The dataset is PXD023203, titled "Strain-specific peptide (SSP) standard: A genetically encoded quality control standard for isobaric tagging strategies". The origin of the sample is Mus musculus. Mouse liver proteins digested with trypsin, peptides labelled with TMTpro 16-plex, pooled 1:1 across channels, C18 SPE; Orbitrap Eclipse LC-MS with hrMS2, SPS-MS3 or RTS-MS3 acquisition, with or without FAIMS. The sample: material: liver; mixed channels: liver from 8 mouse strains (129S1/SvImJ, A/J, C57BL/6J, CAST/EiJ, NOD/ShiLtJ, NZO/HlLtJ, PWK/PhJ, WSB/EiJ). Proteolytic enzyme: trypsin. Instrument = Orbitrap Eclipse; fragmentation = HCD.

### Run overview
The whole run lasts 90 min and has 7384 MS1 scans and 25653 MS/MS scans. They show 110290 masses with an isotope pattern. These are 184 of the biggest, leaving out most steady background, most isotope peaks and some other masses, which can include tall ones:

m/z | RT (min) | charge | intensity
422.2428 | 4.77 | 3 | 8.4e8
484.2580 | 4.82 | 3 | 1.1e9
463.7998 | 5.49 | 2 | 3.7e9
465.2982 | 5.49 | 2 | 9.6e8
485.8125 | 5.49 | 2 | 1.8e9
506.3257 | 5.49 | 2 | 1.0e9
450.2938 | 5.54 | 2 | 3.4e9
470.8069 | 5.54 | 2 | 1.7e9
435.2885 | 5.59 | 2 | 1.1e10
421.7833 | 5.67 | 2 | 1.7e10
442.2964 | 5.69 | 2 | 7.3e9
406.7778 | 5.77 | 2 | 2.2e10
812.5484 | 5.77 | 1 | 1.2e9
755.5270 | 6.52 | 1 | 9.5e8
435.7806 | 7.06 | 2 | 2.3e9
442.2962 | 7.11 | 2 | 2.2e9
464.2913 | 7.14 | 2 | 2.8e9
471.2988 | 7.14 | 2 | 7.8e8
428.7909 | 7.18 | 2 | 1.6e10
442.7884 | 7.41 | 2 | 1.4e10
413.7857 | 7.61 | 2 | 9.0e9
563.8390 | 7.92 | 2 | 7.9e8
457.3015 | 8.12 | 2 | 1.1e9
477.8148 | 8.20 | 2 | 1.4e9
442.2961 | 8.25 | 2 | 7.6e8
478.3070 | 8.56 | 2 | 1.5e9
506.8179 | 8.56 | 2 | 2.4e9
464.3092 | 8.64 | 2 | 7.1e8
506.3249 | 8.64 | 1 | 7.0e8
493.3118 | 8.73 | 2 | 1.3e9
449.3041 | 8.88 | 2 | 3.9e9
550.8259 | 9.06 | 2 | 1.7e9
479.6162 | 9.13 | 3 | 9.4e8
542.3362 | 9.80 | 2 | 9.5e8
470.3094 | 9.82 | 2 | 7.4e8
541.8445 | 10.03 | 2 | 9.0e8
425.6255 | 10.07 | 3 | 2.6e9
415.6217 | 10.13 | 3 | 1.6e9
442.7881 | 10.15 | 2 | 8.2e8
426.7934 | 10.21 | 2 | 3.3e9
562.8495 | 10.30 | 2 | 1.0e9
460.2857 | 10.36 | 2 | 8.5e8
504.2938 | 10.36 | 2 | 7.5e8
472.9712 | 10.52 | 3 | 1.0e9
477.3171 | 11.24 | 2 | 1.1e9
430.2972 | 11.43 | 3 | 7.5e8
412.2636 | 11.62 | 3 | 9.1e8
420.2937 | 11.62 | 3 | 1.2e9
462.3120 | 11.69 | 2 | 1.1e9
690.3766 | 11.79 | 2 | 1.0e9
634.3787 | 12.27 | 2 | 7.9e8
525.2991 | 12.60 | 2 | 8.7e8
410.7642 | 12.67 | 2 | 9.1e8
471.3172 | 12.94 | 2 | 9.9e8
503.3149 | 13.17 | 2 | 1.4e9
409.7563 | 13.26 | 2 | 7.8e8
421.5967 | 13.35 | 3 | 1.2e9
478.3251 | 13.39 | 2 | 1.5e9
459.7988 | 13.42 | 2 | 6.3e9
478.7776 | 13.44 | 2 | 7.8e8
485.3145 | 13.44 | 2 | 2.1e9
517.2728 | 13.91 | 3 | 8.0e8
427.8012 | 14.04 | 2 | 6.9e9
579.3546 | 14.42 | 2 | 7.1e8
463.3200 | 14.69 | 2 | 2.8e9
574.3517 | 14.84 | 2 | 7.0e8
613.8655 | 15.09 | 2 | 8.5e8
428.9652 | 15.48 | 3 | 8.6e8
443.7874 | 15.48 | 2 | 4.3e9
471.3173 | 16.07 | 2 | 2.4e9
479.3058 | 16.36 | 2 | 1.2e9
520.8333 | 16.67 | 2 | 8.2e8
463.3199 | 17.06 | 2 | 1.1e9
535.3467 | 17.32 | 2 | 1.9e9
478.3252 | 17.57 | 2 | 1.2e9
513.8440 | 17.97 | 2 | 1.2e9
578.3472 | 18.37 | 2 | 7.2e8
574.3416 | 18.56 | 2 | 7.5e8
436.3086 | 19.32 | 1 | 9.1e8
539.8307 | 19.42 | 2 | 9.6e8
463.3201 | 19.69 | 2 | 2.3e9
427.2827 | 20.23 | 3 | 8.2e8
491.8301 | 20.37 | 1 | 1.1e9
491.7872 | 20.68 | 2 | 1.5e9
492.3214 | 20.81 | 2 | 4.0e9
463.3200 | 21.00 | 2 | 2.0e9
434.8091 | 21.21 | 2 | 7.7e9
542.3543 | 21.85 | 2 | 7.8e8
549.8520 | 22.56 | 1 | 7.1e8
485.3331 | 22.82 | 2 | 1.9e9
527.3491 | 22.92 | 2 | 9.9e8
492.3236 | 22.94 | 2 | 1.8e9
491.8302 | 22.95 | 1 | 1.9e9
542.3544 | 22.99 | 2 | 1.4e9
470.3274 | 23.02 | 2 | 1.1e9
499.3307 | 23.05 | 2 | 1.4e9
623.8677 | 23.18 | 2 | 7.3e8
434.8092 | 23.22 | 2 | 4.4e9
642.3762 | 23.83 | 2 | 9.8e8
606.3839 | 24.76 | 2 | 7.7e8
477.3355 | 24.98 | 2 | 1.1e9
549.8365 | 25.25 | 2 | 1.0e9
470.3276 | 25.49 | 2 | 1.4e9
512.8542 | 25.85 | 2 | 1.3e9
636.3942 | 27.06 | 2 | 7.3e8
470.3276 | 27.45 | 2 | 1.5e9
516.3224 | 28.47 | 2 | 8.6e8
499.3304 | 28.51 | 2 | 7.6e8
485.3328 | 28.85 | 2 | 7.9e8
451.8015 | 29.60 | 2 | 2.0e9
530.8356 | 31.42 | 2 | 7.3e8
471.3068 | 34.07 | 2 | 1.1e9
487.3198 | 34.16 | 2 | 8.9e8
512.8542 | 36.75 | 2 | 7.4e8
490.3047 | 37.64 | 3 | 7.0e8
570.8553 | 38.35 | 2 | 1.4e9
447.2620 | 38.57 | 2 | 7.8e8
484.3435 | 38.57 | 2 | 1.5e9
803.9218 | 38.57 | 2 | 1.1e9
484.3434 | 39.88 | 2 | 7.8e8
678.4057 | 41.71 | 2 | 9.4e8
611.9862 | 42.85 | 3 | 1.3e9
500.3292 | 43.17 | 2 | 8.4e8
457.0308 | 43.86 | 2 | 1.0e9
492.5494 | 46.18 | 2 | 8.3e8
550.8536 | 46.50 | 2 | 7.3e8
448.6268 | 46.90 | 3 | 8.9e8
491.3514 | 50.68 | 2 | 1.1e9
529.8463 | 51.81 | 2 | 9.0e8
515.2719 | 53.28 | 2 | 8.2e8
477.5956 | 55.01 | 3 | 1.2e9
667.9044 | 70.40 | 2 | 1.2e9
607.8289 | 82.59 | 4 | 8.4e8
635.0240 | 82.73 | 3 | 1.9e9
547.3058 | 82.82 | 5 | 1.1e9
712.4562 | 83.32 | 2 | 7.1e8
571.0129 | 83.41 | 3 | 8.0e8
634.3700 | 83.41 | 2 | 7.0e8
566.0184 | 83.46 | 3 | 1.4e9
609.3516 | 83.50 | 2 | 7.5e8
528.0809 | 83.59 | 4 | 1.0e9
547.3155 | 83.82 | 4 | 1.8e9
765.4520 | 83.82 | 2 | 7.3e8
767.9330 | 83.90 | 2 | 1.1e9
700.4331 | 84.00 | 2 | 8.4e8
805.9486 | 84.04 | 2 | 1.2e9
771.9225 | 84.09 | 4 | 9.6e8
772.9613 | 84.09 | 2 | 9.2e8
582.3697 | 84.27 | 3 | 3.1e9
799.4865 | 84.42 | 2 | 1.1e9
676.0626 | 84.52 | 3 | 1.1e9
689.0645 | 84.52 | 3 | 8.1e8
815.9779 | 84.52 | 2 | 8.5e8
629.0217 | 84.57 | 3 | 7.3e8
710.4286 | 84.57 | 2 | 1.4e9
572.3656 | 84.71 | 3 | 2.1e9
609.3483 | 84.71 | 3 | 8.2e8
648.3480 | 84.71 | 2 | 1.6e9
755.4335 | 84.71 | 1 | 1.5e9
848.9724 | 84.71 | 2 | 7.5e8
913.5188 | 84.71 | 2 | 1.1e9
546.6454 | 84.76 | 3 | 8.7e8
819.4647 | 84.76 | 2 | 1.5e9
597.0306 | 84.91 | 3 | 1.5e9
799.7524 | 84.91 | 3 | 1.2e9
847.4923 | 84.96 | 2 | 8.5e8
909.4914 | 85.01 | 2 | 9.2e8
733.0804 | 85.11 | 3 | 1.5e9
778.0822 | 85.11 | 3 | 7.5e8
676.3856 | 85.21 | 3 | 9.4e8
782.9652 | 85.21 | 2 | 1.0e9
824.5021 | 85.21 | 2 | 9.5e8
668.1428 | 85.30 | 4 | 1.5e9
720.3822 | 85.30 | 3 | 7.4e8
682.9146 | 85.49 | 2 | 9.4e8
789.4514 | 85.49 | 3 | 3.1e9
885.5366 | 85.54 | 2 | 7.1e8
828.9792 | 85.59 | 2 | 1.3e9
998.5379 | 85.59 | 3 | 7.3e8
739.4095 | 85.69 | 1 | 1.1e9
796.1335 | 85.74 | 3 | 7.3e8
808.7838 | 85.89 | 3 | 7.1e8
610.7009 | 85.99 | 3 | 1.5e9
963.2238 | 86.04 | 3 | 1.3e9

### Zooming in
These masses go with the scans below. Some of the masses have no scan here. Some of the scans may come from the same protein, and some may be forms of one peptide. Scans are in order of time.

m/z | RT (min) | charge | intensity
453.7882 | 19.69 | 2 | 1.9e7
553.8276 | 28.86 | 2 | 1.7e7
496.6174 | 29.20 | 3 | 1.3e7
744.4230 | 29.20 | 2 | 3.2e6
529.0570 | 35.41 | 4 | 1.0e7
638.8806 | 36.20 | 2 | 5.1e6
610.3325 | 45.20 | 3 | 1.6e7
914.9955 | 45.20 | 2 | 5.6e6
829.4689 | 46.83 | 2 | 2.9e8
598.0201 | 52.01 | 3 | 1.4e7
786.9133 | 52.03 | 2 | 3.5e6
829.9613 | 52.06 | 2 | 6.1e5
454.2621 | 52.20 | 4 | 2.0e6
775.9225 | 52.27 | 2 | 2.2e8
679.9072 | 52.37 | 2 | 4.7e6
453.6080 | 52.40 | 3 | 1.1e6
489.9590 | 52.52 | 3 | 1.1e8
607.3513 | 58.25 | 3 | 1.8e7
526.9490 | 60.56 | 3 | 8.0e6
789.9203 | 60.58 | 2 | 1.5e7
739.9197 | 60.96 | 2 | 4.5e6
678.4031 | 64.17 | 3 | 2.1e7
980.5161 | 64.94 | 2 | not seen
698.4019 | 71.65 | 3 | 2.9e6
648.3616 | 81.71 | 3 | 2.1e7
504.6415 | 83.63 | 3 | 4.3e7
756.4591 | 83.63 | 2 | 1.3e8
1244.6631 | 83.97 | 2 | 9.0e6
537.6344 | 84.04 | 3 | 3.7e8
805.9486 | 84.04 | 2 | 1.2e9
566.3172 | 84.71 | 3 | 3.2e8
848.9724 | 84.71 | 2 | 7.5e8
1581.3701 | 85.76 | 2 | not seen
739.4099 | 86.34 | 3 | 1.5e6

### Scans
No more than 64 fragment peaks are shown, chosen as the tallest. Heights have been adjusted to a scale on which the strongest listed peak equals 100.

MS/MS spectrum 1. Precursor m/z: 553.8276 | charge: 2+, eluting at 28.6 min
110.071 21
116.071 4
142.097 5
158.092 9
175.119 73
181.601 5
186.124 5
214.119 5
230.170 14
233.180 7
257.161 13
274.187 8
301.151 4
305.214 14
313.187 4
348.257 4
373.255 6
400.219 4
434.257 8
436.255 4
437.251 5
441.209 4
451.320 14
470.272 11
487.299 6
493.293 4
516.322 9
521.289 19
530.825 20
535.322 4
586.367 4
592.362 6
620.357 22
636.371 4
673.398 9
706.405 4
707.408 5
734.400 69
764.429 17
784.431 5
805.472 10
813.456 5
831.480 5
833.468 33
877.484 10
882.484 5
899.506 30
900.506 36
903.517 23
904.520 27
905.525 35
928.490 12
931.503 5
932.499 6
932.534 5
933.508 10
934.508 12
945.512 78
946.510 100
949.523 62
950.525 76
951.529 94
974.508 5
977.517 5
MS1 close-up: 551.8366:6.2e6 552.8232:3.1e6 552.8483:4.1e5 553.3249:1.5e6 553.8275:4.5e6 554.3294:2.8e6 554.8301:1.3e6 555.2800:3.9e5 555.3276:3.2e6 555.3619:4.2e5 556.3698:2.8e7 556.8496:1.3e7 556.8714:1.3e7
Possible identities:
  [TMTpro]-T[Formyl]SVNVVR | fairly confident
Protein: Carbamoyl-phosphate synthase [ammonia], mitochondrial (Cps1, Q8C196)
Ions assigned: y1 at 175.12, y2 at 274.19, y3 at 373.26, y4 at 487.30, y5 at 586.37, y6 at 673.40, b1 at 434.26, b2 at 521.29, b3 at 620.36, b4 at 734.40, b5 at 833.47, b6 at 932.53, y1-NH3 at 158.09, y2-NH3 at 257.16, y4-NH3 at 470.27, a2 at 493.29, a3 at 592.36, a4 at 706.41, a5 at 805.47, int(SVN) at 301.15, int(VNV) at 313.19, int(SVNV) at 400.22, whole tag at 305.21

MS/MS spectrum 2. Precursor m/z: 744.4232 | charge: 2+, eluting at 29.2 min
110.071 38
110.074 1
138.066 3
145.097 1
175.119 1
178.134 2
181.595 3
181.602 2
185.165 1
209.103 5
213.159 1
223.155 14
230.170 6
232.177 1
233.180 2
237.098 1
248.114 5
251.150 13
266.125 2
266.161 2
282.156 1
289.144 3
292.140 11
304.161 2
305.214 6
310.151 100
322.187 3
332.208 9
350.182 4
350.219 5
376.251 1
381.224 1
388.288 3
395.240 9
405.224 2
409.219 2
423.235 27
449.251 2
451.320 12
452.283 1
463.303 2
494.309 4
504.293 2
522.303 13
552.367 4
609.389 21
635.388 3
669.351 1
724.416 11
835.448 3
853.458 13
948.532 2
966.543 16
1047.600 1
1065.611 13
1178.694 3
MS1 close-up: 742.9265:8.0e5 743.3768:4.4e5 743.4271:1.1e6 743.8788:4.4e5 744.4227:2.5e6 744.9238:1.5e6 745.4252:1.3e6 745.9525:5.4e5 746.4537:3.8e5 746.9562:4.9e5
Possible identities:
  TAHIVLEDGTK[TMTpro] | confident
Protein: Carbamoyl-phosphate synthase [ammonia], mitochondrial (Cps1, Q8C196)
Ions assigned: y1 at 451.32, y2 at 552.37, y3 at 609.39, y4 at 724.42, y5 at 853.46, y6 at 966.54, y7 at 1065.61, y8 at 1178.69, b3 at 310.15, b4 at 423.24, b5 at 522.30, b6 at 635.39, y5-H2O at 835.45, y6-H2O at 948.53, y7-H2O at 1047.60, b3-H2O at 292.14, b4-H2O at 405.22, b5-H2O at 504.29, a2 at 145.10, a3 at 282.16, a4 at 395.24, a5 at 494.31, int(IV-CO) at 185.17, int(AH) at 209.10, int(IV) at 213.16, int(HI-CO) at 223.16, int(HI) at 251.15, int(AHI) at 322.19, int(HIV) at 350.22, int(HIVL) at 463.30, H immonium at 110.07, whole tag at 305.21

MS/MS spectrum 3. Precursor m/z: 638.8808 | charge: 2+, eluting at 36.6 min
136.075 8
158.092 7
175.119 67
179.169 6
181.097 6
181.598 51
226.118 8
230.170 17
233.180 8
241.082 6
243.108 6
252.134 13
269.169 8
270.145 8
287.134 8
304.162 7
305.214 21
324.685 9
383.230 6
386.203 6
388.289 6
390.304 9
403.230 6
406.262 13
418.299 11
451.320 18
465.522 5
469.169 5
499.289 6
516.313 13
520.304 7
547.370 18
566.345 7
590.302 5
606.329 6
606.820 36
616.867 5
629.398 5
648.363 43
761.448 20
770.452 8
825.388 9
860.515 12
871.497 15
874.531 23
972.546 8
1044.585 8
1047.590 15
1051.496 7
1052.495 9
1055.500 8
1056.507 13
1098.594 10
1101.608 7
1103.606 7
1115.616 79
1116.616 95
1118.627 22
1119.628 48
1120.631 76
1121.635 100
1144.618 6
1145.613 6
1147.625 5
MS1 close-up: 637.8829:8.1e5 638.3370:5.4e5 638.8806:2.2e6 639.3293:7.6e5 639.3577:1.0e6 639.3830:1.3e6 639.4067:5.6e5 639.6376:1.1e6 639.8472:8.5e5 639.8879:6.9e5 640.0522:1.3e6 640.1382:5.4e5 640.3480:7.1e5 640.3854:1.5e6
Possible identities:
  [TMTpro]-TNQILVER | confident
Protein: Carbamoyl-phosphate synthase [ammonia], mitochondrial (Cps1, Q8C196)
Ions assigned: y1 at 175.12, y2 at 304.16, y3 at 403.23, y4 at 516.31, y5 at 629.40, y7 at 871.50, b1 at 406.26, b2 at 520.30, b3 at 648.36, b4 at 761.45, b5 at 874.53, y1-NH3 at 158.09, y2-NH3 at 287.13, y3-NH3 at 386.20, y4-NH3 at 499.29, whole tag at 305.21

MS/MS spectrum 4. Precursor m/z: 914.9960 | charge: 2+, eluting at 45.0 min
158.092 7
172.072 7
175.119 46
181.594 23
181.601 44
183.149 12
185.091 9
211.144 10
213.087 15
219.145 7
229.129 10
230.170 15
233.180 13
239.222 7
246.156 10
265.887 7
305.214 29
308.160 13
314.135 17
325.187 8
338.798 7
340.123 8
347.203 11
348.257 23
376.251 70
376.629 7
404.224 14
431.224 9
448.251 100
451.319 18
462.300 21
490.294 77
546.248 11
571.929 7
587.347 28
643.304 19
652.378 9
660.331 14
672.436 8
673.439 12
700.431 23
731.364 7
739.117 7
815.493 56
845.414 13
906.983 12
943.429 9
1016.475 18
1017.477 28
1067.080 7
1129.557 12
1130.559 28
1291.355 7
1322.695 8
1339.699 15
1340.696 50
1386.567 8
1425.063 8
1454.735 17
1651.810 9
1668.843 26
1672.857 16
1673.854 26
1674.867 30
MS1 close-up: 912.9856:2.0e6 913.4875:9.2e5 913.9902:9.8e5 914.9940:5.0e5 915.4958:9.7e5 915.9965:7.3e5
Possible identities:
  [TMTpro]-ANPIIGNGGAPDTTAR | confident
Protein: Carbamoyl-phosphate synthase [ammonia], mitochondrial (Cps1, Q8C196)
Ions assigned: y1 at 175.12, y2 at 246.16, y3 at 347.20, y4 at 448.25, y6 at 660.33, y7 at 731.36, y9 at 845.41, y11 at 1016.48, y12 at 1129.56, y14 at 1339.70, b1 at 376.25, b2 at 490.29, b3 at 587.35, b4 at 700.43, y1-NH3 at 158.09, y2-NH3 at 229.13, y4-NH3 at 431.22, y5-NH3 at 546.25, y6-NH3 at 643.30, a1 at 348.26, a2 at 462.30, a4 at 672.44, int(GN) at 172.07, int(PI-CO) at 183.15, int(PD-CO) at 185.09, int(PI) at 211.14, int(PD) at 213.09, int(PDT) at 314.14, int(NPI) at 325.19, whole tag at 305.21

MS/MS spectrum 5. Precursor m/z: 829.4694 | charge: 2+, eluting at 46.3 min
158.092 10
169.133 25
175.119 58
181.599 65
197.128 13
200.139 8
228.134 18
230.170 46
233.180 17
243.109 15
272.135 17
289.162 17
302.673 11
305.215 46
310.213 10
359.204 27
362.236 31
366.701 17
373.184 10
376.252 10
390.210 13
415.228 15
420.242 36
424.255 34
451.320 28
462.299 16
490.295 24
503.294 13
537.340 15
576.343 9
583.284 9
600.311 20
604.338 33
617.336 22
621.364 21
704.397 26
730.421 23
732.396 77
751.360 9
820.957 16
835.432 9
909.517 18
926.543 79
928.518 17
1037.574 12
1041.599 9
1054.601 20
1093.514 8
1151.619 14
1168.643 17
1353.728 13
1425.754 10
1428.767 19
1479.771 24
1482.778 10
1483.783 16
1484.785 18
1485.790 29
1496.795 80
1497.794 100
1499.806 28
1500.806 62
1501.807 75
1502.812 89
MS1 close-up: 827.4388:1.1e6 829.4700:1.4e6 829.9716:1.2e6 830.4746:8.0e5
Possible identities:
  [TMTpro]-GQNQPVLNITNR | confident
Protein: Carbamoyl-phosphate synthase [ammonia], mitochondrial (Cps1, Q8C196)
Ions assigned: y1 at 175.12, y2 at 289.16, y3 at 390.21, y4 at 503.29, y5 at 617.34, y6 at 730.42, y8 at 926.54, y9 at 1054.60, y10 at 1168.64, b1 at 362.24, b2 at 490.30, b3 at 604.34, b4 at 732.40, b6 at 928.52, b7 at 1041.60, y1-NH3 at 158.09, y2-NH3 at 272.14, y3-NH3 at 373.18, y5-NH3 at 600.31, y8-NH3 at 909.52, y9-NH3 at 1037.57, y10-NH3 at 1151.62, a2 at 462.30, a3 at 576.34, a4 at 704.40, precursor-NH3++ at 820.96, int(PVL) at 310.21, int(PVLN) at 424.26, int(PVLNI) at 537.34, whole tag at 305.22

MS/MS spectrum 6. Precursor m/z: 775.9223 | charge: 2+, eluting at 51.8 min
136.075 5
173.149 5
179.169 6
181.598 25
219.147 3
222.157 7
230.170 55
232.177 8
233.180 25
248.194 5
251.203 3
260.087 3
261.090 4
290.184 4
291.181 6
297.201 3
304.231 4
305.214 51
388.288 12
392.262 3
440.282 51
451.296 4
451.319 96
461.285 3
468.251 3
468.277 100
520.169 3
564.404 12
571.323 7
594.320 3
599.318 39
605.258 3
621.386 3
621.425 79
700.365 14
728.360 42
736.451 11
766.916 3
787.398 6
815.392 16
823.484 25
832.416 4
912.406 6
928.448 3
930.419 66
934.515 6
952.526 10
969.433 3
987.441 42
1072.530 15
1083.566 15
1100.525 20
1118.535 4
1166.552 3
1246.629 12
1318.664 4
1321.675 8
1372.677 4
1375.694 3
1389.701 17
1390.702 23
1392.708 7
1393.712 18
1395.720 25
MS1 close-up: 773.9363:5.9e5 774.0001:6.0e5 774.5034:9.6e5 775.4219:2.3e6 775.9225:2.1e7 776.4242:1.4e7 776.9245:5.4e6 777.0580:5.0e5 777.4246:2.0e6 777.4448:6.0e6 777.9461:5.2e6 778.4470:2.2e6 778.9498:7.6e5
Possible identities:
  [TMTpro]-YMESDGIK[TMTpro] | confident
Protein: Carbamoyl-phosphate synthase [ammonia], mitochondrial (Cps1, Q8C196)
Ions assigned: y1 at 451.32, y2 at 564.40, y3 at 621.43, y4 at 736.45, y5 at 823.48, y6 at 952.53, y7 at 1083.57, b1 at 468.28, b2 at 599.32, b3 at 728.36, b4 at 815.39, b5 at 930.42, b6 at 987.44, b7 at 1100.53, y6-H2O at 934.52, y6-NH3++ at 468.25, b5-H2O at 912.41, b6-H2O at 969.43, a1 at 440.28, a2 at 571.32, a3 at 700.37, a4 at 787.40, a7 at 1072.53, precursor-H2O++ at 766.92, int(SDG) at 260.09, int(ME) at 261.09, Y immonium at 136.08, whole tag at 305.21

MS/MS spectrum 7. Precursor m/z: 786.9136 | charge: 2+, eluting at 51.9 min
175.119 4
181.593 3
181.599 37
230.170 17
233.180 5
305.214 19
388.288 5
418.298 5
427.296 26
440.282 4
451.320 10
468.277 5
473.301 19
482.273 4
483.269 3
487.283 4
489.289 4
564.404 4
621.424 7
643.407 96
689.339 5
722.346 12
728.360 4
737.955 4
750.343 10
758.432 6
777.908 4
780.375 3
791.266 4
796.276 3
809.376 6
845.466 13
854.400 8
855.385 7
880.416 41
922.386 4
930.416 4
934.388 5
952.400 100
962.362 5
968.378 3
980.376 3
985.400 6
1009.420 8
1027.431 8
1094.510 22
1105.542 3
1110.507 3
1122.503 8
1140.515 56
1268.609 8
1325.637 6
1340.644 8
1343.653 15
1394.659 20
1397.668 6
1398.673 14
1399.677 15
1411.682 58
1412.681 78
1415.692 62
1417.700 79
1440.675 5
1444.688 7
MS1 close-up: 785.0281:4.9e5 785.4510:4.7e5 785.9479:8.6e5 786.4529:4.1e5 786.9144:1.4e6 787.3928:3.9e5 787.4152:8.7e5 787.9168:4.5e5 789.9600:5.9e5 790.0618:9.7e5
Compared with scan 6, the neutral mass is about 21.98 Da heavier. Recurring here: scan 6's b1, b3, y1, y2 and y3. Shifted by that mass: scan 6's b5 to 952.40, b6 to 1009.42, b7 to 1122.50, y4 to 758.43, y5 to 845.47.
Possible identities:
  [TMTpro]-YMESDGIK[TMTpro] and a sodium ion in place of a proton (+21.982 Da), position not fixed by the fragments | fairly confident
Protein: Carbamoyl-phosphate synthase [ammonia], mitochondrial (Cps1, Q8C196)
Ions assigned: y1 at 451.32, y2 at 564.40, y3 at 621.42, y4 at 758.43, y5 at 845.47, y7 at 1105.54, b1 at 468.28, b3 at 728.36, b5 at 952.40, b6 at 1009.42, b7 at 1122.50, b5-H2O at 934.39, a1 at 440.28, a7 at 1094.51, precursor-H2O++ at 777.91, whole tag at 305.21

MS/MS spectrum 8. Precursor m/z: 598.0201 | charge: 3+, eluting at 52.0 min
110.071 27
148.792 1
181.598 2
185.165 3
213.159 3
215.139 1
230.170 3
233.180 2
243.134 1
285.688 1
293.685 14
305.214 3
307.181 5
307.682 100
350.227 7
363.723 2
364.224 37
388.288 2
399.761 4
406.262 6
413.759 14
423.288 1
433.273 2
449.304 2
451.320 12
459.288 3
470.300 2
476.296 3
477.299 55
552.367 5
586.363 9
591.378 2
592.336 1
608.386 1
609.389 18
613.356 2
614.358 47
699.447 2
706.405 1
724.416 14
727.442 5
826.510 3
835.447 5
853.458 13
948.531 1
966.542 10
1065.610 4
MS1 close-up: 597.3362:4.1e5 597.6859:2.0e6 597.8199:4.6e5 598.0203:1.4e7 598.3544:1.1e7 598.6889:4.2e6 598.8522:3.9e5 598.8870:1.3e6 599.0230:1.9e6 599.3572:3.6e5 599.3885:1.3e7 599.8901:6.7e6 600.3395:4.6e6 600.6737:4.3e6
Relative to scan 2, this peptide measures about 304.21 Da heavier. Shared peaks include scan 2's y1, y2, y3, y4, y5, y6 and y7. Shifted by that mass: that scan's b3 to 614.36, b4 to 727.44, b5 to 826.51.
Possible identities:
  [TMTpro]-TAHIVLEDGTK[TMTpro] | confident
Protein: Carbamoyl-phosphate synthase [ammonia], mitochondrial (Cps1, Q8C196)
Ions assigned: y1 at 451.32, y2 at 552.37, y3 at 609.39, y4 at 724.42, y5 at 853.46, y6 at 966.54, y7 at 1065.61, b1 at 406.26, b2 at 477.30, b3 at 614.36, b3++ at 307.68, b4 at 727.44, b4++ at 364.22, b5 at 826.51, b5++ at 413.76, b6++ at 470.30, b8++ at 592.34, y3-H2O at 591.38, y4-H2O at 706.41, y5-H2O at 835.45, y6-H2O at 948.53, b2-H2O at 459.29, a2 at 449.30, a3 at 586.36, a4 at 699.45, int(IV-CO) at 185.17, int(IV) at 213.16, int(LE-CO) at 215.14, int(LE) at 243.13, H immonium at 110.07, whole tag at 305.21

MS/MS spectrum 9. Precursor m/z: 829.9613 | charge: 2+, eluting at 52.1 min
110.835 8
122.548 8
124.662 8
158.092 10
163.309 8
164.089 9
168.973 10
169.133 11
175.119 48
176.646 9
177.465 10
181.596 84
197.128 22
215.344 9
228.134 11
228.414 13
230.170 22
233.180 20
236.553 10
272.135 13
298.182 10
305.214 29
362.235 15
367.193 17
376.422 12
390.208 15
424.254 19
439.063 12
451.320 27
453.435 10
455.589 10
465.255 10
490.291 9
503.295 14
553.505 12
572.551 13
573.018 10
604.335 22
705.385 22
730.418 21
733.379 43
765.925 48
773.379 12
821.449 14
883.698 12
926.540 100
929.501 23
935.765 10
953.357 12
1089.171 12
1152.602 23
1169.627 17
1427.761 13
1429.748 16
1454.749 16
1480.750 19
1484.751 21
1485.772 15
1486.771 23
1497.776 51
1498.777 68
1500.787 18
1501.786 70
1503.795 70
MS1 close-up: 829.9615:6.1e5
Relative to scan 5, this peptide measures about 0.98 Da heavier. Shared peaks include that scan's b1, b2, b3, y1, y3, y4, y6 and y8. Moved by the same mass: scan 5's b4 to 733.38, b6 to 929.50, y10 to 1169.63.
Possible identities:
  [TMTpro]-GQNQ[Deamidated]PVLNITNR | confident
Protein: Carbamoyl-phosphate synthase [ammonia], mitochondrial (Cps1, Q8C196)
Ions assigned: y1 at 175.12, y3 at 390.21, y4 at 503.30, y6 at 730.42, y8 at 926.54, y10 at 1169.63, b1 at 362.24, b2 at 490.29, b3 at 604.34, b4 at 733.38, b6 at 929.50, y1-NH3 at 158.09, y2-NH3 at 272.14, y10-NH3 at 1152.60, a4 at 705.39, precursor-NH3++ at 821.45, int(PVLN) at 424.25, whole tag at 305.21

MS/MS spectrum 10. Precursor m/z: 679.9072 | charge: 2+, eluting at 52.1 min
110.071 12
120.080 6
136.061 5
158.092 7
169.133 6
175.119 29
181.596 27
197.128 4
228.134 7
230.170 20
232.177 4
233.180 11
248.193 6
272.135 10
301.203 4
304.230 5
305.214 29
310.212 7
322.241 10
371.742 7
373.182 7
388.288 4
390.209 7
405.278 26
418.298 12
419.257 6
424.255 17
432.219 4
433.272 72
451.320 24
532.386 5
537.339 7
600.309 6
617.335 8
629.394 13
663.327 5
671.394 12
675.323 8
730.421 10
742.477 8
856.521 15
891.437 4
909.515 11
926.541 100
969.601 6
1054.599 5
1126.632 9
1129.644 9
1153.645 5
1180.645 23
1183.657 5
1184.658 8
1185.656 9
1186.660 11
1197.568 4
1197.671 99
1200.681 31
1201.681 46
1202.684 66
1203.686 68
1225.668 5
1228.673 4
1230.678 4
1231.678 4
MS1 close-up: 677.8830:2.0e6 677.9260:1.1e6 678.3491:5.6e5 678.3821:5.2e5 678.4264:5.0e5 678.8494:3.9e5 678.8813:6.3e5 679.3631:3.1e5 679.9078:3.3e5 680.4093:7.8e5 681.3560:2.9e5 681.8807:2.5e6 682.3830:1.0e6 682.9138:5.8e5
Compared with scan 5, the neutral mass is about 299.12 Da lighter. The peaks in common include that scan's y1, y3, y5, y6 and y8. Shifted by that mass: that scan's b4 to 433.27 (b1 here), b6 to 629.39 (b3 here), b7 to 742.48 (b4 here).
Possible identities:
  [TMTpro]-QPVLNITNR | confident
Protein: Carbamoyl-phosphate synthase [ammonia], mitochondrial (Cps1, Q8C196)
Ions assigned: y1 at 175.12, y3 at 390.21, y5 at 617.34, y6 at 730.42, y8 at 926.54, b1 at 433.27, b3 at 629.39, b4 at 742.48, b5 at 856.52, b6 at 969.60, y1-NH3 at 158.09, y2-NH3 at 272.14, y3-NH3 at 373.18, y5-NH3 at 600.31, y8-NH3 at 909.52, a1 at 405.28, precursor-NH3++ at 671.39, int(PVL) at 310.21, int(PVLN) at 424.26, int(PVLNI) at 537.34, whole tag at 305.21

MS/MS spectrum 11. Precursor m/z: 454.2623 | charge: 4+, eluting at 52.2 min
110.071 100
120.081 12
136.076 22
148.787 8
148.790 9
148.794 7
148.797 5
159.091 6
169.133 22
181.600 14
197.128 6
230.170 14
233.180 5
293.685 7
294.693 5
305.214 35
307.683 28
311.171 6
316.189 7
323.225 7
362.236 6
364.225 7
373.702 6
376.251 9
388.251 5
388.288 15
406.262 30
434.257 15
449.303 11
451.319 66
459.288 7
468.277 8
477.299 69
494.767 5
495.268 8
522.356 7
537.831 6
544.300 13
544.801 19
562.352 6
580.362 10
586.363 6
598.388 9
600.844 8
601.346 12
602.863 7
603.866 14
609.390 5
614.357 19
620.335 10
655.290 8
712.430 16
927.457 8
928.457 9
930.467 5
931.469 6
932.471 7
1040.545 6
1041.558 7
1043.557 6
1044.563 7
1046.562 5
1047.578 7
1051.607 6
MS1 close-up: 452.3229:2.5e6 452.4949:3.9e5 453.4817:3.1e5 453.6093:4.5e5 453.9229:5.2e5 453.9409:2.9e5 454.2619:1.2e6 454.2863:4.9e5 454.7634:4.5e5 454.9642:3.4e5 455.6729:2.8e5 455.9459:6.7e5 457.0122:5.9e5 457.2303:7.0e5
Compared with scan 8, this peptide measures about 21.98 Da heavier. The peaks in common include that scan's b1, b2, b3, b3++, b4++, y1 and y3.
Possible identities:
  [TMTpro]-TAHIVLEDGTK[TMTpro] and a sodium ion in place of a proton (+21.982 Da), position not fixed by the fragments | fairly confident
Protein: Carbamoyl-phosphate synthase [ammonia], mitochondrial (Cps1, Q8C196)
Ions assigned: y1 at 451.32, y3 at 609.39, y4++ at 373.70, y6++ at 494.77, y7++ at 544.30, y8++ at 600.84, b1 at 406.26, b2 at 477.30, b3 at 614.36, b3++ at 307.68, b4++ at 364.23, b2-H2O at 459.29, a2 at 449.30, a3 at 586.36, H immonium at 110.07, whole tag at 305.21

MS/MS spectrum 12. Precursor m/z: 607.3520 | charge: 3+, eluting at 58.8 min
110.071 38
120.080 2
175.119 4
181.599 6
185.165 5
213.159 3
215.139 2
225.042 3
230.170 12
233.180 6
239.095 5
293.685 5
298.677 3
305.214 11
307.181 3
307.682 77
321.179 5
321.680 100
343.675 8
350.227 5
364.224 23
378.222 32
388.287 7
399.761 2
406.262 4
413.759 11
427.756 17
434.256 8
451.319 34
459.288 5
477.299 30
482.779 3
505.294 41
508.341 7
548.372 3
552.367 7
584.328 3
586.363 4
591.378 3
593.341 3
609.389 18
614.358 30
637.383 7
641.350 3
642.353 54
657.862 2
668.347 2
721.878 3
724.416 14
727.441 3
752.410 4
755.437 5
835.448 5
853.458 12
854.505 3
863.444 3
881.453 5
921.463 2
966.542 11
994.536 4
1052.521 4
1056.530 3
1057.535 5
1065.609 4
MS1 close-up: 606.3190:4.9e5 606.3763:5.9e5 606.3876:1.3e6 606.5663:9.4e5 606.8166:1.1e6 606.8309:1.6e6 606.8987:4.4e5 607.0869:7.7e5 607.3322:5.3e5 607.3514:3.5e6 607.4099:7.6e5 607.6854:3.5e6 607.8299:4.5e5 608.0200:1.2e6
Compared with scan 8, the neutral mass is about 28.00 Da heavier. The peaks in common include that scan's y1, y2, y3, y4, y5, y6 and y7. Shifted by that mass, divided by the ion's charge: that scan's b1 to 434.26, b2 to 505.29, b3 to 642.35, b3++ to 321.68, b4 to 755.44.
Possible identities:
  [TMTpro]-T[Formyl]AHIVLEDGTK[TMTpro] | leaning
Protein: Carbamoyl-phosphate synthase [ammonia], mitochondrial (Cps1, Q8C196), if the peptide is right
Ions assigned: y1 at 451.32, y2 at 552.37, y3 at 609.39, y4 at 724.42, y5 at 853.46, y6 at 966.54, y7 at 1065.61, b1 at 434.26, b2 at 505.29, b3 at 642.35, b3++ at 321.68, b4 at 755.44, b4++ at 378.22, b5 at 854.51, b5++ at 427.76, y3-H2O at 591.38, y5-H2O at 835.45, a1 at 406.26, a2 at 477.30, a3 at 614.36, a4 at 727.44, int(IV-CO) at 185.17, int(IV) at 213.16, H immonium at 110.07, whole tag at 305.21

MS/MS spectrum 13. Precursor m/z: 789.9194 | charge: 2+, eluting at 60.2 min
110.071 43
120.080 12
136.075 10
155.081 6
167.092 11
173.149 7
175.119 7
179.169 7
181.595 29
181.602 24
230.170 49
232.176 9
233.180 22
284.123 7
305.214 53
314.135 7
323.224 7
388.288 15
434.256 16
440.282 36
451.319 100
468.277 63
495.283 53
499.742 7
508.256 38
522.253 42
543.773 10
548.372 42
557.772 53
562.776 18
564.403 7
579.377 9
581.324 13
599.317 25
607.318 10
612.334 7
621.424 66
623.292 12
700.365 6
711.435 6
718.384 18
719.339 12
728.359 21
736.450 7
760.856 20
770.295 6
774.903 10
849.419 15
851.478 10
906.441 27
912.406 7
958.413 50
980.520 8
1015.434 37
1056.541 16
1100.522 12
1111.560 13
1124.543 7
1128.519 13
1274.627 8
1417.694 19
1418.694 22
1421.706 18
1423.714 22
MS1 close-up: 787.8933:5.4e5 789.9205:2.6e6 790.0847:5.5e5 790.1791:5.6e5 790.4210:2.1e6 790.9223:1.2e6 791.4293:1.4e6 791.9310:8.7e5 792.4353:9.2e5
Compared with scan 6, the neutral mass is about 27.99 Da heavier. Recurring here: scan 6's b1, b2, b3, y1, y2, y3 and y4. Moved by the same mass: that scan's b5 to 958.41, b6 to 1015.43, b7 to 1128.52, y5 to 851.48, y6 to 980.52.
Possible identities:
  [TMTpro]-YMES[Formyl]DGIK[TMTpro] | fairly confident
Protein: Carbamoyl-phosphate synthase [ammonia], mitochondrial (Cps1, Q8C196)
Ions assigned: y1 at 451.32, y2 at 564.40, y3 at 621.42, y4 at 736.45, y5 at 851.48, y6 at 980.52, y7 at 1111.56, b1 at 468.28, b2 at 599.32, b3 at 728.36, b5 at 958.41, b6 at 1015.43, b7 at 1128.52, a1 at 440.28, a3 at 700.37, a7 at 1100.52, Y immonium at 136.08, whole tag at 305.21

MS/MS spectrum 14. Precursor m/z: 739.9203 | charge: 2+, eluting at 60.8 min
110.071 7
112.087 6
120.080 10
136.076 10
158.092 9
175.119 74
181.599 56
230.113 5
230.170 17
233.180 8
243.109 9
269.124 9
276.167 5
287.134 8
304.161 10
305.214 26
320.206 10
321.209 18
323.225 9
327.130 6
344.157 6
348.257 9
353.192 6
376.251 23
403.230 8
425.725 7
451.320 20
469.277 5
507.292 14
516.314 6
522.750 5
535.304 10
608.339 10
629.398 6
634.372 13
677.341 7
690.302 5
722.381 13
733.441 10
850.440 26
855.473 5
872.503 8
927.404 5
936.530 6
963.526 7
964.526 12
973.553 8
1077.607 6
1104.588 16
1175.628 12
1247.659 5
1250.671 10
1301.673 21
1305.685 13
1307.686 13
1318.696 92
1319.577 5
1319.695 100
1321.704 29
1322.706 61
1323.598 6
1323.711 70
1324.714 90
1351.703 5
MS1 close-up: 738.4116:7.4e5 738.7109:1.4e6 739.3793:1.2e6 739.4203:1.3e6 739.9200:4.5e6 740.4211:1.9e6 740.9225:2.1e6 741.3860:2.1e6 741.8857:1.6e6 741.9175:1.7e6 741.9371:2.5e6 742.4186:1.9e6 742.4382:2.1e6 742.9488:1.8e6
Against scan 3, this peptide measures about 202.08 Da heavier. The peaks in common include scan 3's y1, y2, y3, y4 and y5. Shifted by that mass: scan 3's b1 to 608.34 (b3 here), b2 to 722.38 (b4 here), b3 to 850.44 (b5 here), b4 to 963.53 (b6 here).
Possible identities:
  [TMTpro]-AMTNQILVER | confident
Protein: Carbamoyl-phosphate synthase [ammonia], mitochondrial (Cps1, Q8C196)
Ions assigned: y1 at 175.12, y2 at 304.16, y3 at 403.23, y4 at 516.31, y5 at 629.40, b1 at 376.25, b2 at 507.29, b3 at 608.34, b4 at 722.38, b5 at 850.44, b6 at 963.53, y1-NH3 at 158.09, y2-NH3 at 287.13, a1 at 348.26, R-NH3 immonium at 112.09, whole tag at 305.21

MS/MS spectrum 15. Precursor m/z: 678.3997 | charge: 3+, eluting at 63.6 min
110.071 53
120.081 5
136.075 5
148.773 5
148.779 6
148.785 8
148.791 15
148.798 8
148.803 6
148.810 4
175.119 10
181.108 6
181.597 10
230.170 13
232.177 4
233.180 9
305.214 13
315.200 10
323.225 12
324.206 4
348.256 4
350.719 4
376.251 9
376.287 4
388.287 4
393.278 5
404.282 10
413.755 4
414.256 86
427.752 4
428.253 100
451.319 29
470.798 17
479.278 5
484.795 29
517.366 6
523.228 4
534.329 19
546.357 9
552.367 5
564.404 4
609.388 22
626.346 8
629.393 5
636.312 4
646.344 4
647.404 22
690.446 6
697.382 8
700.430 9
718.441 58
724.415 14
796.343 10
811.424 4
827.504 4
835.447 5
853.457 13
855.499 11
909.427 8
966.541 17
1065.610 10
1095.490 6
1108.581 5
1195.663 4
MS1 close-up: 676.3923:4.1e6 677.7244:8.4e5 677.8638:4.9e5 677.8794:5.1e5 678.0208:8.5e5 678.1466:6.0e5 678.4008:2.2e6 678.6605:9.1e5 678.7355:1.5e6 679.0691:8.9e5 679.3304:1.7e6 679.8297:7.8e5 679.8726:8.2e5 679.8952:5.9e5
Compared with scan 8, the neutral mass is about 241.14 Da heavier. Shared peaks include scan 8's y1, y2, y3, y4, y5, y6 and y7. Moved by the same mass, divided by the ion's charge: scan 8's b1 to 647.40 (b3 here), b2 to 718.44 (b4 here), b3 to 855.50 (b5 here), b3++ to 428.25 (b5++ here), b4++ to 484.80 (b6++ here).
Possible identities:
  [TMTpro]-AK[Acetyl]TAHIVLEDGTK[TMTpro] | fairly confident
Protein: Carbamoyl-phosphate synthase [ammonia], mitochondrial (Cps1, Q8C196)
Ions assigned: y1 at 451.32, y2 at 552.37, y3 at 609.39, y4 at 724.42, y5 at 853.46, y6 at 966.54, y7 at 1065.61, b1 at 376.25, b2 at 546.36, b3 at 647.40, b3++ at 324.21, b4 at 718.44, b5 at 855.50, b5++ at 428.25, b6++ at 484.80, b7++ at 534.33, y5-H2O at 835.45, b3-H2O at 629.39, b3-H2O++ at 315.20, b4-H2O at 700.43, b4-H2O++ at 350.72, a1 at 348.26, a4 at 690.45, a5 at 827.50, H immonium at 110.07, whole tag at 305.21

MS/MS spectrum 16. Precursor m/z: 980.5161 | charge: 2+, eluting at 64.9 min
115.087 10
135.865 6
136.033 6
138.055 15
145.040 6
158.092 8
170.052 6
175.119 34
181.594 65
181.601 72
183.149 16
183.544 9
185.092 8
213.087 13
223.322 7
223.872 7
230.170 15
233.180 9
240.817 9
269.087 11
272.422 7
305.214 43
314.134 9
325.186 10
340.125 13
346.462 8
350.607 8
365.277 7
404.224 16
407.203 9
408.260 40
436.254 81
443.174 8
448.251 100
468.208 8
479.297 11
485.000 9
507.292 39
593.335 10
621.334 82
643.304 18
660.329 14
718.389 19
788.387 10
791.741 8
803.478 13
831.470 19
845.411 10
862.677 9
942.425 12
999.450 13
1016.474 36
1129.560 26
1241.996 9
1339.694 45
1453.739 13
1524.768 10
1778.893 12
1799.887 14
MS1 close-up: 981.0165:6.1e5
Relative to scan 4, this peptide measures about 131.04 Da heavier. The peaks in common include scan 4's y1, y4, y6, y9, y11, y12 and y14. Moved by the same mass: that scan's b1 to 507.29 (b2 here), b2 to 621.33 (b3 here), b3 to 718.39 (b4 here), b4 to 831.47 (b5 here).
Possible identities:
  [TMTpro]-MANPIIGNGGAPDTTAR | confident
Protein: Carbamoyl-phosphate synthase [ammonia], mitochondrial (Cps1, Q8C196)
Ions assigned: y1 at 175.12, y4 at 448.25, y6 at 660.33, y8 at 788.39, y9 at 845.41, y11 at 1016.47, y12 at 1129.56, y14 at 1339.69, y15 at 1453.74, y16 at 1524.77, b1 at 436.25, b2 at 507.29, b3 at 621.33, b4 at 718.39, b5 at 831.47, y1-NH3 at 158.09, y6-NH3 at 643.30, y10-NH3 at 942.43, y11-NH3 at 999.45, a1 at 408.26, a2 at 479.30, a3 at 593.34, a5 at 803.48, int(PD-CO) at 185.09, int(PD) at 213.09, int(PDT) at 314.13, int(NPI) at 325.19, whole tag at 305.21

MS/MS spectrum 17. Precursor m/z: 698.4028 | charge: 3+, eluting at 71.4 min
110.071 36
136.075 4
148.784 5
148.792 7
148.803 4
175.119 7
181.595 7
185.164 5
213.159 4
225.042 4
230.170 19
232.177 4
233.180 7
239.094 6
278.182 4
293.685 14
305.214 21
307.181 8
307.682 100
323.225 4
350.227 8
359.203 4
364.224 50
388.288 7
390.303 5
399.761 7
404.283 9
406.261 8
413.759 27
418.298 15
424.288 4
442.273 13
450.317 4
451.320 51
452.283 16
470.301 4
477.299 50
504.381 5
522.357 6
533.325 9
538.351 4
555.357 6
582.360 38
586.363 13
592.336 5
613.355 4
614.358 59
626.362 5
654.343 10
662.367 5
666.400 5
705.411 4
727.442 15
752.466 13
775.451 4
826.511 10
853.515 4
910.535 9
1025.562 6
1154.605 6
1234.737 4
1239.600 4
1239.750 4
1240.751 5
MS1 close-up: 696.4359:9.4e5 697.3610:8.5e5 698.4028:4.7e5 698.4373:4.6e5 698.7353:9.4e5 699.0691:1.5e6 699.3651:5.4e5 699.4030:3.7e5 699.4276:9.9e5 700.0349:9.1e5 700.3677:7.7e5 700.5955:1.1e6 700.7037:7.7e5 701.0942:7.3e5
Compared with scan 8, this peptide measures about 301.15 Da heavier. The peaks in common include that scan's b3++, b4, b4++, b5, b5++, b6++, b8++ and y1. Moved by the same mass: that scan's y2 to 853.52 (y4 here), y3 to 910.54 (y5 here), y4 to 1025.56 (y6 here), y5 to 1154.61 (y7 here).
Possible identities:
  [TMTpro]-TAHIVLEDGTK[Acetyl]MK[TMTpro] | fairly confident
Protein: Carbamoyl-phosphate synthase [ammonia], mitochondrial (Cps1, Q8C196)
Ions assigned: y1 at 451.32, y2 at 582.36, y3 at 752.47, y4 at 853.52, y5 at 910.54, y6 at 1025.56, y7 at 1154.61, b1 at 406.26, b2 at 477.30, b3 at 614.36, b3++ at 307.68, b4 at 727.44, b4++ at 364.22, b5 at 826.51, b5++ at 413.76, b6++ at 470.30, b8++ at 592.34, b10-H2O++ at 662.37, a3 at 586.36, int(IV-CO) at 185.16, int(IV) at 213.16, H immonium at 110.07, whole tag at 305.21

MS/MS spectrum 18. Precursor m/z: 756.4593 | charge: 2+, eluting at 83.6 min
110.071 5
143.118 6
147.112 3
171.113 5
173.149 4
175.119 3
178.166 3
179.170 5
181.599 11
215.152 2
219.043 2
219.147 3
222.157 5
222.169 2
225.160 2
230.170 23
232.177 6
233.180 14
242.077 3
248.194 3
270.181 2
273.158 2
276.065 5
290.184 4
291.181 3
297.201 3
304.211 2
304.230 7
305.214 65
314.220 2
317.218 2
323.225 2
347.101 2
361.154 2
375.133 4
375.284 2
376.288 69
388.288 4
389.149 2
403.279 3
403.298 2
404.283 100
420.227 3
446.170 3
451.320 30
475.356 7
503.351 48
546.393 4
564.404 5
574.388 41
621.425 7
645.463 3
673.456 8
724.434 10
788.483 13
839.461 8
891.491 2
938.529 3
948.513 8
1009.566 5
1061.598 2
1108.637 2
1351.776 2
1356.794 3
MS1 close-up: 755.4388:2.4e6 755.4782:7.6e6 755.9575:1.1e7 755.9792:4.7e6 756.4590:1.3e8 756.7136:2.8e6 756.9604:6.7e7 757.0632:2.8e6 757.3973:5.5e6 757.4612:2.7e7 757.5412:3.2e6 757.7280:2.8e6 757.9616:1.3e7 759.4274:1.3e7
Possible identities:
  [TMTpro]-VVAVDCGIK[TMTpro] | confident
Protein: Carbamoyl-phosphate synthase [ammonia], mitochondrial (Cps1, Q8C196)
Ions assigned: y1 at 451.32, y2 at 564.40, y3 at 621.43, y4 at 724.43, y5 at 839.46, y6 at 938.53, y7 at 1009.57, y8 at 1108.64, b1 at 404.28, b2 at 503.35, b3 at 574.39, b4 at 673.46, b5 at 788.48, b6 at 891.49, b7 at 948.51, b8 at 1061.60, a1 at 376.29, a2 at 475.36, a3 at 546.39, a4 at 645.46, int(VA-CO) at 143.12, int(VA) at 171.11, int(DC) at 219.04, int(VAV) at 270.18, int(DCG) at 276.07, int(VDCG) at 375.13, int(AVDC) at 389.15, whole tag at 305.21

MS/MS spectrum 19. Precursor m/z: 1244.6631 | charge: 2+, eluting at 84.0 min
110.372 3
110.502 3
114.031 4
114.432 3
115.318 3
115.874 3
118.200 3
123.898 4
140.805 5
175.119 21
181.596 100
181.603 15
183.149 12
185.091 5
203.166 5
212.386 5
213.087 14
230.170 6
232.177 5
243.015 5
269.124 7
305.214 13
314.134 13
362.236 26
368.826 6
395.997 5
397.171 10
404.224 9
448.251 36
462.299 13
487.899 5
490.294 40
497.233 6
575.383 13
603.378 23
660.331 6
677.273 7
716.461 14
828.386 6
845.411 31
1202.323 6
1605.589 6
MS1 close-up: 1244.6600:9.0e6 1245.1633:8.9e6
Compared with scan 16, the neutral mass is about 528.29 Da heavier. The peaks in common include scan 16's y1, y4, y6 and y9.
Possible identities:
  [TMTpro]-GQILTM[Oxidation]ANPIIGNGGAPDTTAR | fairly confident
Protein: Carbamoyl-phosphate synthase [ammonia], mitochondrial (Cps1, Q8C196)
Ions assigned: y1 at 175.12, y4 at 448.25, y6 at 660.33, y9 at 845.41, b1 at 362.24, b2 at 490.29, b3 at 603.38, b4 at 716.46, y9-NH3 at 828.39, a2 at 462.30, a3 at 575.38, int(PD-CO) at 185.09, int(PD) at 213.09, int(PDT) at 314.13, whole tag at 305.21

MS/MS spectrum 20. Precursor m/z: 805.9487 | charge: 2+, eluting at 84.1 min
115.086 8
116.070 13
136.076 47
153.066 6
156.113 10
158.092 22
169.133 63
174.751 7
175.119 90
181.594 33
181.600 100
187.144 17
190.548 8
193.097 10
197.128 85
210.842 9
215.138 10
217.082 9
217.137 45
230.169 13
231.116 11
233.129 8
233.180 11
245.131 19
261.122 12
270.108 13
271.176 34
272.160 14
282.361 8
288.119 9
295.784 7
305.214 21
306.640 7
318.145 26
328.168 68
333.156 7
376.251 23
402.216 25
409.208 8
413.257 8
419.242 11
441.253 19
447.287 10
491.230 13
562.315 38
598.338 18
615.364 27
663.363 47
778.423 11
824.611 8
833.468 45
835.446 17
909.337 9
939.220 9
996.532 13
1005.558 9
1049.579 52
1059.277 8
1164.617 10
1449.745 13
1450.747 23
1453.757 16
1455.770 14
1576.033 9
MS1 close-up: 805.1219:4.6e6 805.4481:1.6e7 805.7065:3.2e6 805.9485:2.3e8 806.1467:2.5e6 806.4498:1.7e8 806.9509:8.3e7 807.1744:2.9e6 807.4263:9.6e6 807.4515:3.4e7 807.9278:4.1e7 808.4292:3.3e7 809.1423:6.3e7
Possible identities:
  [TMTpro]-AADTIGYPVMIR | confident
Protein: Carbamoyl-phosphate synthase [ammonia], mitochondrial (Cps1, Q8C196)
Ions assigned: y1 at 175.12, y3 at 419.24, y5 at 615.36, y6 at 778.42, y7 at 835.45, y9 at 1049.58, y10 at 1164.62, b1 at 376.25, b2 at 447.29, b3 at 562.32, b4 at 663.36, b6 at 833.47, b7 at 996.53, y1-NH3 at 158.09, y2-NH3 at 271.18, y3-NH3 at 402.22, y5-NH3 at 598.34, int(ADT-H2O) at 270.11, int(TIG) at 272.16, int(ADT) at 288.12, int(GYP) at 318.15, int(PVM) at 328.17, int(PVMI) at 441.25, int(YPVM) at 491.23, Y immonium at 136.08, whole tag at 305.21

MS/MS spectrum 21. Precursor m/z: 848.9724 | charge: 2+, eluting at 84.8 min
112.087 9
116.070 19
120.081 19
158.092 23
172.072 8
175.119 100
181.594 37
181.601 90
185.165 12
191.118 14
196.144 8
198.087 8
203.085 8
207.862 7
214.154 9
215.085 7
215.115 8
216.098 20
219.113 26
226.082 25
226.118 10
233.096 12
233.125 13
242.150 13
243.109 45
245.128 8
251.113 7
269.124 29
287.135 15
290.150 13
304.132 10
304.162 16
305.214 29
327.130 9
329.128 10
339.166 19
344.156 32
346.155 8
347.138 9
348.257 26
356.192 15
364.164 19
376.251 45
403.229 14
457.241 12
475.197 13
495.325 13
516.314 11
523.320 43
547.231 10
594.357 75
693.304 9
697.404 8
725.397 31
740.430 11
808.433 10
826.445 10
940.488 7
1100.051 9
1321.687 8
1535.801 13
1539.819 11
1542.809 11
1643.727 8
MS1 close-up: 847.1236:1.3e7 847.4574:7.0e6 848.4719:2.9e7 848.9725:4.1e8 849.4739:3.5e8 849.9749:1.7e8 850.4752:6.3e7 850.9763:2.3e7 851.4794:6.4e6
Against scan 14, the neutral mass is about 218.10 Da heavier. Recurring here: that scan's b1, y1, y2, y3 and y4. Moved by the same mass: scan 14's b2 to 725.40 (b4 here), b3 to 826.45 (b5 here), b4 to 940.49 (b6 here).
Possible identities:
  [TMTpro]-AFAMTNQILVER | confident
Protein: Carbamoyl-phosphate synthase [ammonia], mitochondrial (Cps1, Q8C196)
Ions assigned: y1 at 175.12, y2 at 304.16, y3 at 403.23, y4 at 516.31, y11 at 1321.69, b1 at 376.25, b2 at 523.32, b3 at 594.36, b4 at 725.40, b5 at 826.45, b6 at 940.49, y1-NH3 at 158.09, y2-NH3 at 287.14, y6-NH3 at 740.43, b5-H2O at 808.43, a1 at 348.26, a2 at 495.33, a4 at 697.40, int(AMT) at 304.13, int(MTN-H2O) at 329.13, int(TNQ) at 344.16, int(MTN) at 347.14, int(NQI) at 356.19, int(TNQI) at 457.24, int(MTNQ) at 475.20, R-NH3 immonium at 112.09, F immonium at 120.08, whole tag at 305.21

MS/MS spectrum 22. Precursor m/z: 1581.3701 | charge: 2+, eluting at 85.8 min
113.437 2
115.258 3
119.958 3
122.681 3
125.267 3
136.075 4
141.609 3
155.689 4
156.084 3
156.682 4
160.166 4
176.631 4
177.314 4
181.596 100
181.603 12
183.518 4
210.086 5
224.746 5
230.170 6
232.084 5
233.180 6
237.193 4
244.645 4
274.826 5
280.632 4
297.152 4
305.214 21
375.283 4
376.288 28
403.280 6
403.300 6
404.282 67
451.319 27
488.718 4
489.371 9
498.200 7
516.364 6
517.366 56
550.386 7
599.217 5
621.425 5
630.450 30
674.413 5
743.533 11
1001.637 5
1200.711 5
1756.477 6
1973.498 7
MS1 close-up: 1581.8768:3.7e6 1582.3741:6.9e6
Possible identities:
  [TMTpro]-VLILGSGGLSIGQAGEFDYSGSQAVK[TMTpro] | fairly confident
Protein: Carbamoyl-phosphate synthase [ammonia], mitochondrial (Cps1, Q8C196)
Ions assigned: y1 at 451.32, y2 at 550.39, y3 at 621.43, b1 at 404.28, b2 at 517.37, b3 at 630.45, b4 at 743.53, b8 at 1001.64, a1 at 376.29, a2 at 489.37, Y immonium at 136.08, whole tag at 305.21

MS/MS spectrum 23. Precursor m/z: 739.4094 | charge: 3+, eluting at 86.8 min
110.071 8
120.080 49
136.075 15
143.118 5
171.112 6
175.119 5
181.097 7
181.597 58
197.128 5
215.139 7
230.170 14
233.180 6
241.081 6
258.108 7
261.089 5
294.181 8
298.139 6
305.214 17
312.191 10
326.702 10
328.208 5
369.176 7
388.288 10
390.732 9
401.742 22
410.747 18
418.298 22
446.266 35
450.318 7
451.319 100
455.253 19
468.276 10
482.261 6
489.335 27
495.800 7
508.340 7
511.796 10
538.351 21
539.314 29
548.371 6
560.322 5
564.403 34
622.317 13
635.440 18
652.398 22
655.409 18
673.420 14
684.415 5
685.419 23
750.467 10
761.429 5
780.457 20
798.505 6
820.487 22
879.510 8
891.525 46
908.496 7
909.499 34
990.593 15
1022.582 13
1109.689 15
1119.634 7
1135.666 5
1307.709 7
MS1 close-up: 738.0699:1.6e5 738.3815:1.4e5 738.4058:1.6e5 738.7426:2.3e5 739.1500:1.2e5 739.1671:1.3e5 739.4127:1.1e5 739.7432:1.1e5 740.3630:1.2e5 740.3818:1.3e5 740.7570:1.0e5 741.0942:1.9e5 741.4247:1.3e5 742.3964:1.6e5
Possible identities:
  [TMTpro]-IAPSFAVESMEDALK[TMTpro] | confident
Protein: Carbamoyl-phosphate synthase [ammonia], mitochondrial (Cps1, Q8C196)
Ions assigned: y1 at 451.32, y2 at 564.40, y3 at 635.44, y4 at 750.47, y5 at 879.51, b1 at 418.30, b2 at 489.34, b4 at 673.42, b5 at 820.49, b6 at 891.53, b7 at 990.59, b8 at 1119.63, b4-H2O at 655.41, F immonium at 120.08, whole tag at 305.21

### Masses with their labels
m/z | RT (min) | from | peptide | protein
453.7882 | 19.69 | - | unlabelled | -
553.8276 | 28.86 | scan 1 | [TMTpro]-T[Formyl]SVNVVR | Cps1
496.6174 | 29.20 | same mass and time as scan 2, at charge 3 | TAHIVLEDGTK[TMTpro] | Cps1
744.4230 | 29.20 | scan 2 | TAHIVLEDGTK[TMTpro] | Cps1
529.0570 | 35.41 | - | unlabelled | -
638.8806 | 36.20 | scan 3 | [TMTpro]-TNQILVER | Cps1
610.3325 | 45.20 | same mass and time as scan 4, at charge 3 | [TMTpro]-ANPIIGNGGAPDTTAR | Cps1
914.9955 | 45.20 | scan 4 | [TMTpro]-ANPIIGNGGAPDTTAR | Cps1
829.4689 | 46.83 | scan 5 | [TMTpro]-GQNQPVLNITNR | Cps1
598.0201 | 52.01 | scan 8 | [TMTpro]-TAHIVLEDGTK[TMTpro] | Cps1
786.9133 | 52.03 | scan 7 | [TMTpro]-YMESDGIK[TMTpro] plus a sodium ion in place of a proton (+21.982 Da), site not determined | Cps1
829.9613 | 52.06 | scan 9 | [TMTpro]-GQNQ[Deamidated]PVLNITNR | Cps1
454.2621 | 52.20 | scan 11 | [TMTpro]-TAHIVLEDGTK[TMTpro] with a sodium ion in place of a proton (+21.982 Da) (unlocalised) | Cps1
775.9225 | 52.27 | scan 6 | [TMTpro]-YMESDGIK[TMTpro] | Cps1
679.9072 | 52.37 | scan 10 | [TMTpro]-QPVLNITNR | Cps1
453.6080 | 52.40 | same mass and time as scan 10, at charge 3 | [TMTpro]-QPVLNITNR | Cps1
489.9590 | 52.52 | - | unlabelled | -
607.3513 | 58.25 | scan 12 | [TMTpro]-T[Formyl]AHIVLEDGTK[TMTpro] (uncertain) | Cps1, if the peptide is right
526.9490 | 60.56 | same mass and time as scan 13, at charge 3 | [TMTpro]-YMES[Formyl]DGIK[TMTpro] | Cps1
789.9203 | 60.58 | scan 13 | [TMTpro]-YMES[Formyl]DGIK[TMTpro] | Cps1
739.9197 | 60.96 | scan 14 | [TMTpro]-AMTNQILVER | Cps1
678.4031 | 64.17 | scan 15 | [TMTpro]-AK[Acetyl]TAHIVLEDGTK[TMTpro] | Cps1
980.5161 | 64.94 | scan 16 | [TMTpro]-MANPIIGNGGAPDTTAR | Cps1
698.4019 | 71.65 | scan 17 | [TMTpro]-TAHIVLEDGTK[Acetyl]MK[TMTpro] | Cps1
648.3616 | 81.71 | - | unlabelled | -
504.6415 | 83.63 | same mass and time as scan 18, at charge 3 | [TMTpro]-VVAVDCGIK[TMTpro] | Cps1
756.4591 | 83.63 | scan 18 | [TMTpro]-VVAVDCGIK[TMTpro] | Cps1
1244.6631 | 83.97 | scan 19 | [TMTpro]-GQILTM[Oxidation]ANPIIGNGGAPDTTAR | Cps1
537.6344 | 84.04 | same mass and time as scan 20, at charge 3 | [TMTpro]-AADTIGYPVMIR | Cps1
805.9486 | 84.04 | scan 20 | [TMTpro]-AADTIGYPVMIR | Cps1
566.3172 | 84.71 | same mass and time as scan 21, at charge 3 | [TMTpro]-AFAMTNQILVER | Cps1
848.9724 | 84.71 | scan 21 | [TMTpro]-AFAMTNQILVER | Cps1
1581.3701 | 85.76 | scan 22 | [TMTpro]-VLILGSGGLSIGQAGEFDYSGSQAVK[TMTpro] | Cps1
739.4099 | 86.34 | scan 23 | [TMTpro]-IAPSFAVESMEDALK[TMTpro] | Cps1

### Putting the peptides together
- Scans 1, 2, 3, 4, 5, 6, 7, 8, 9, 10, 11, 13, 14, 15, 16, 17, 18, 19, 20, 21, 22 and 23: 17 peptides of Carbamoyl-phosphate synthase [ammonia], mitochondrial (Cps1, Q8C196). These scans cover residues 43-57, 91-112, 120-127, 220-228, 317-328, 425-450, 561-587, 613-624 and 683-689 of its 1500 residues. Scan 12 may belong here too.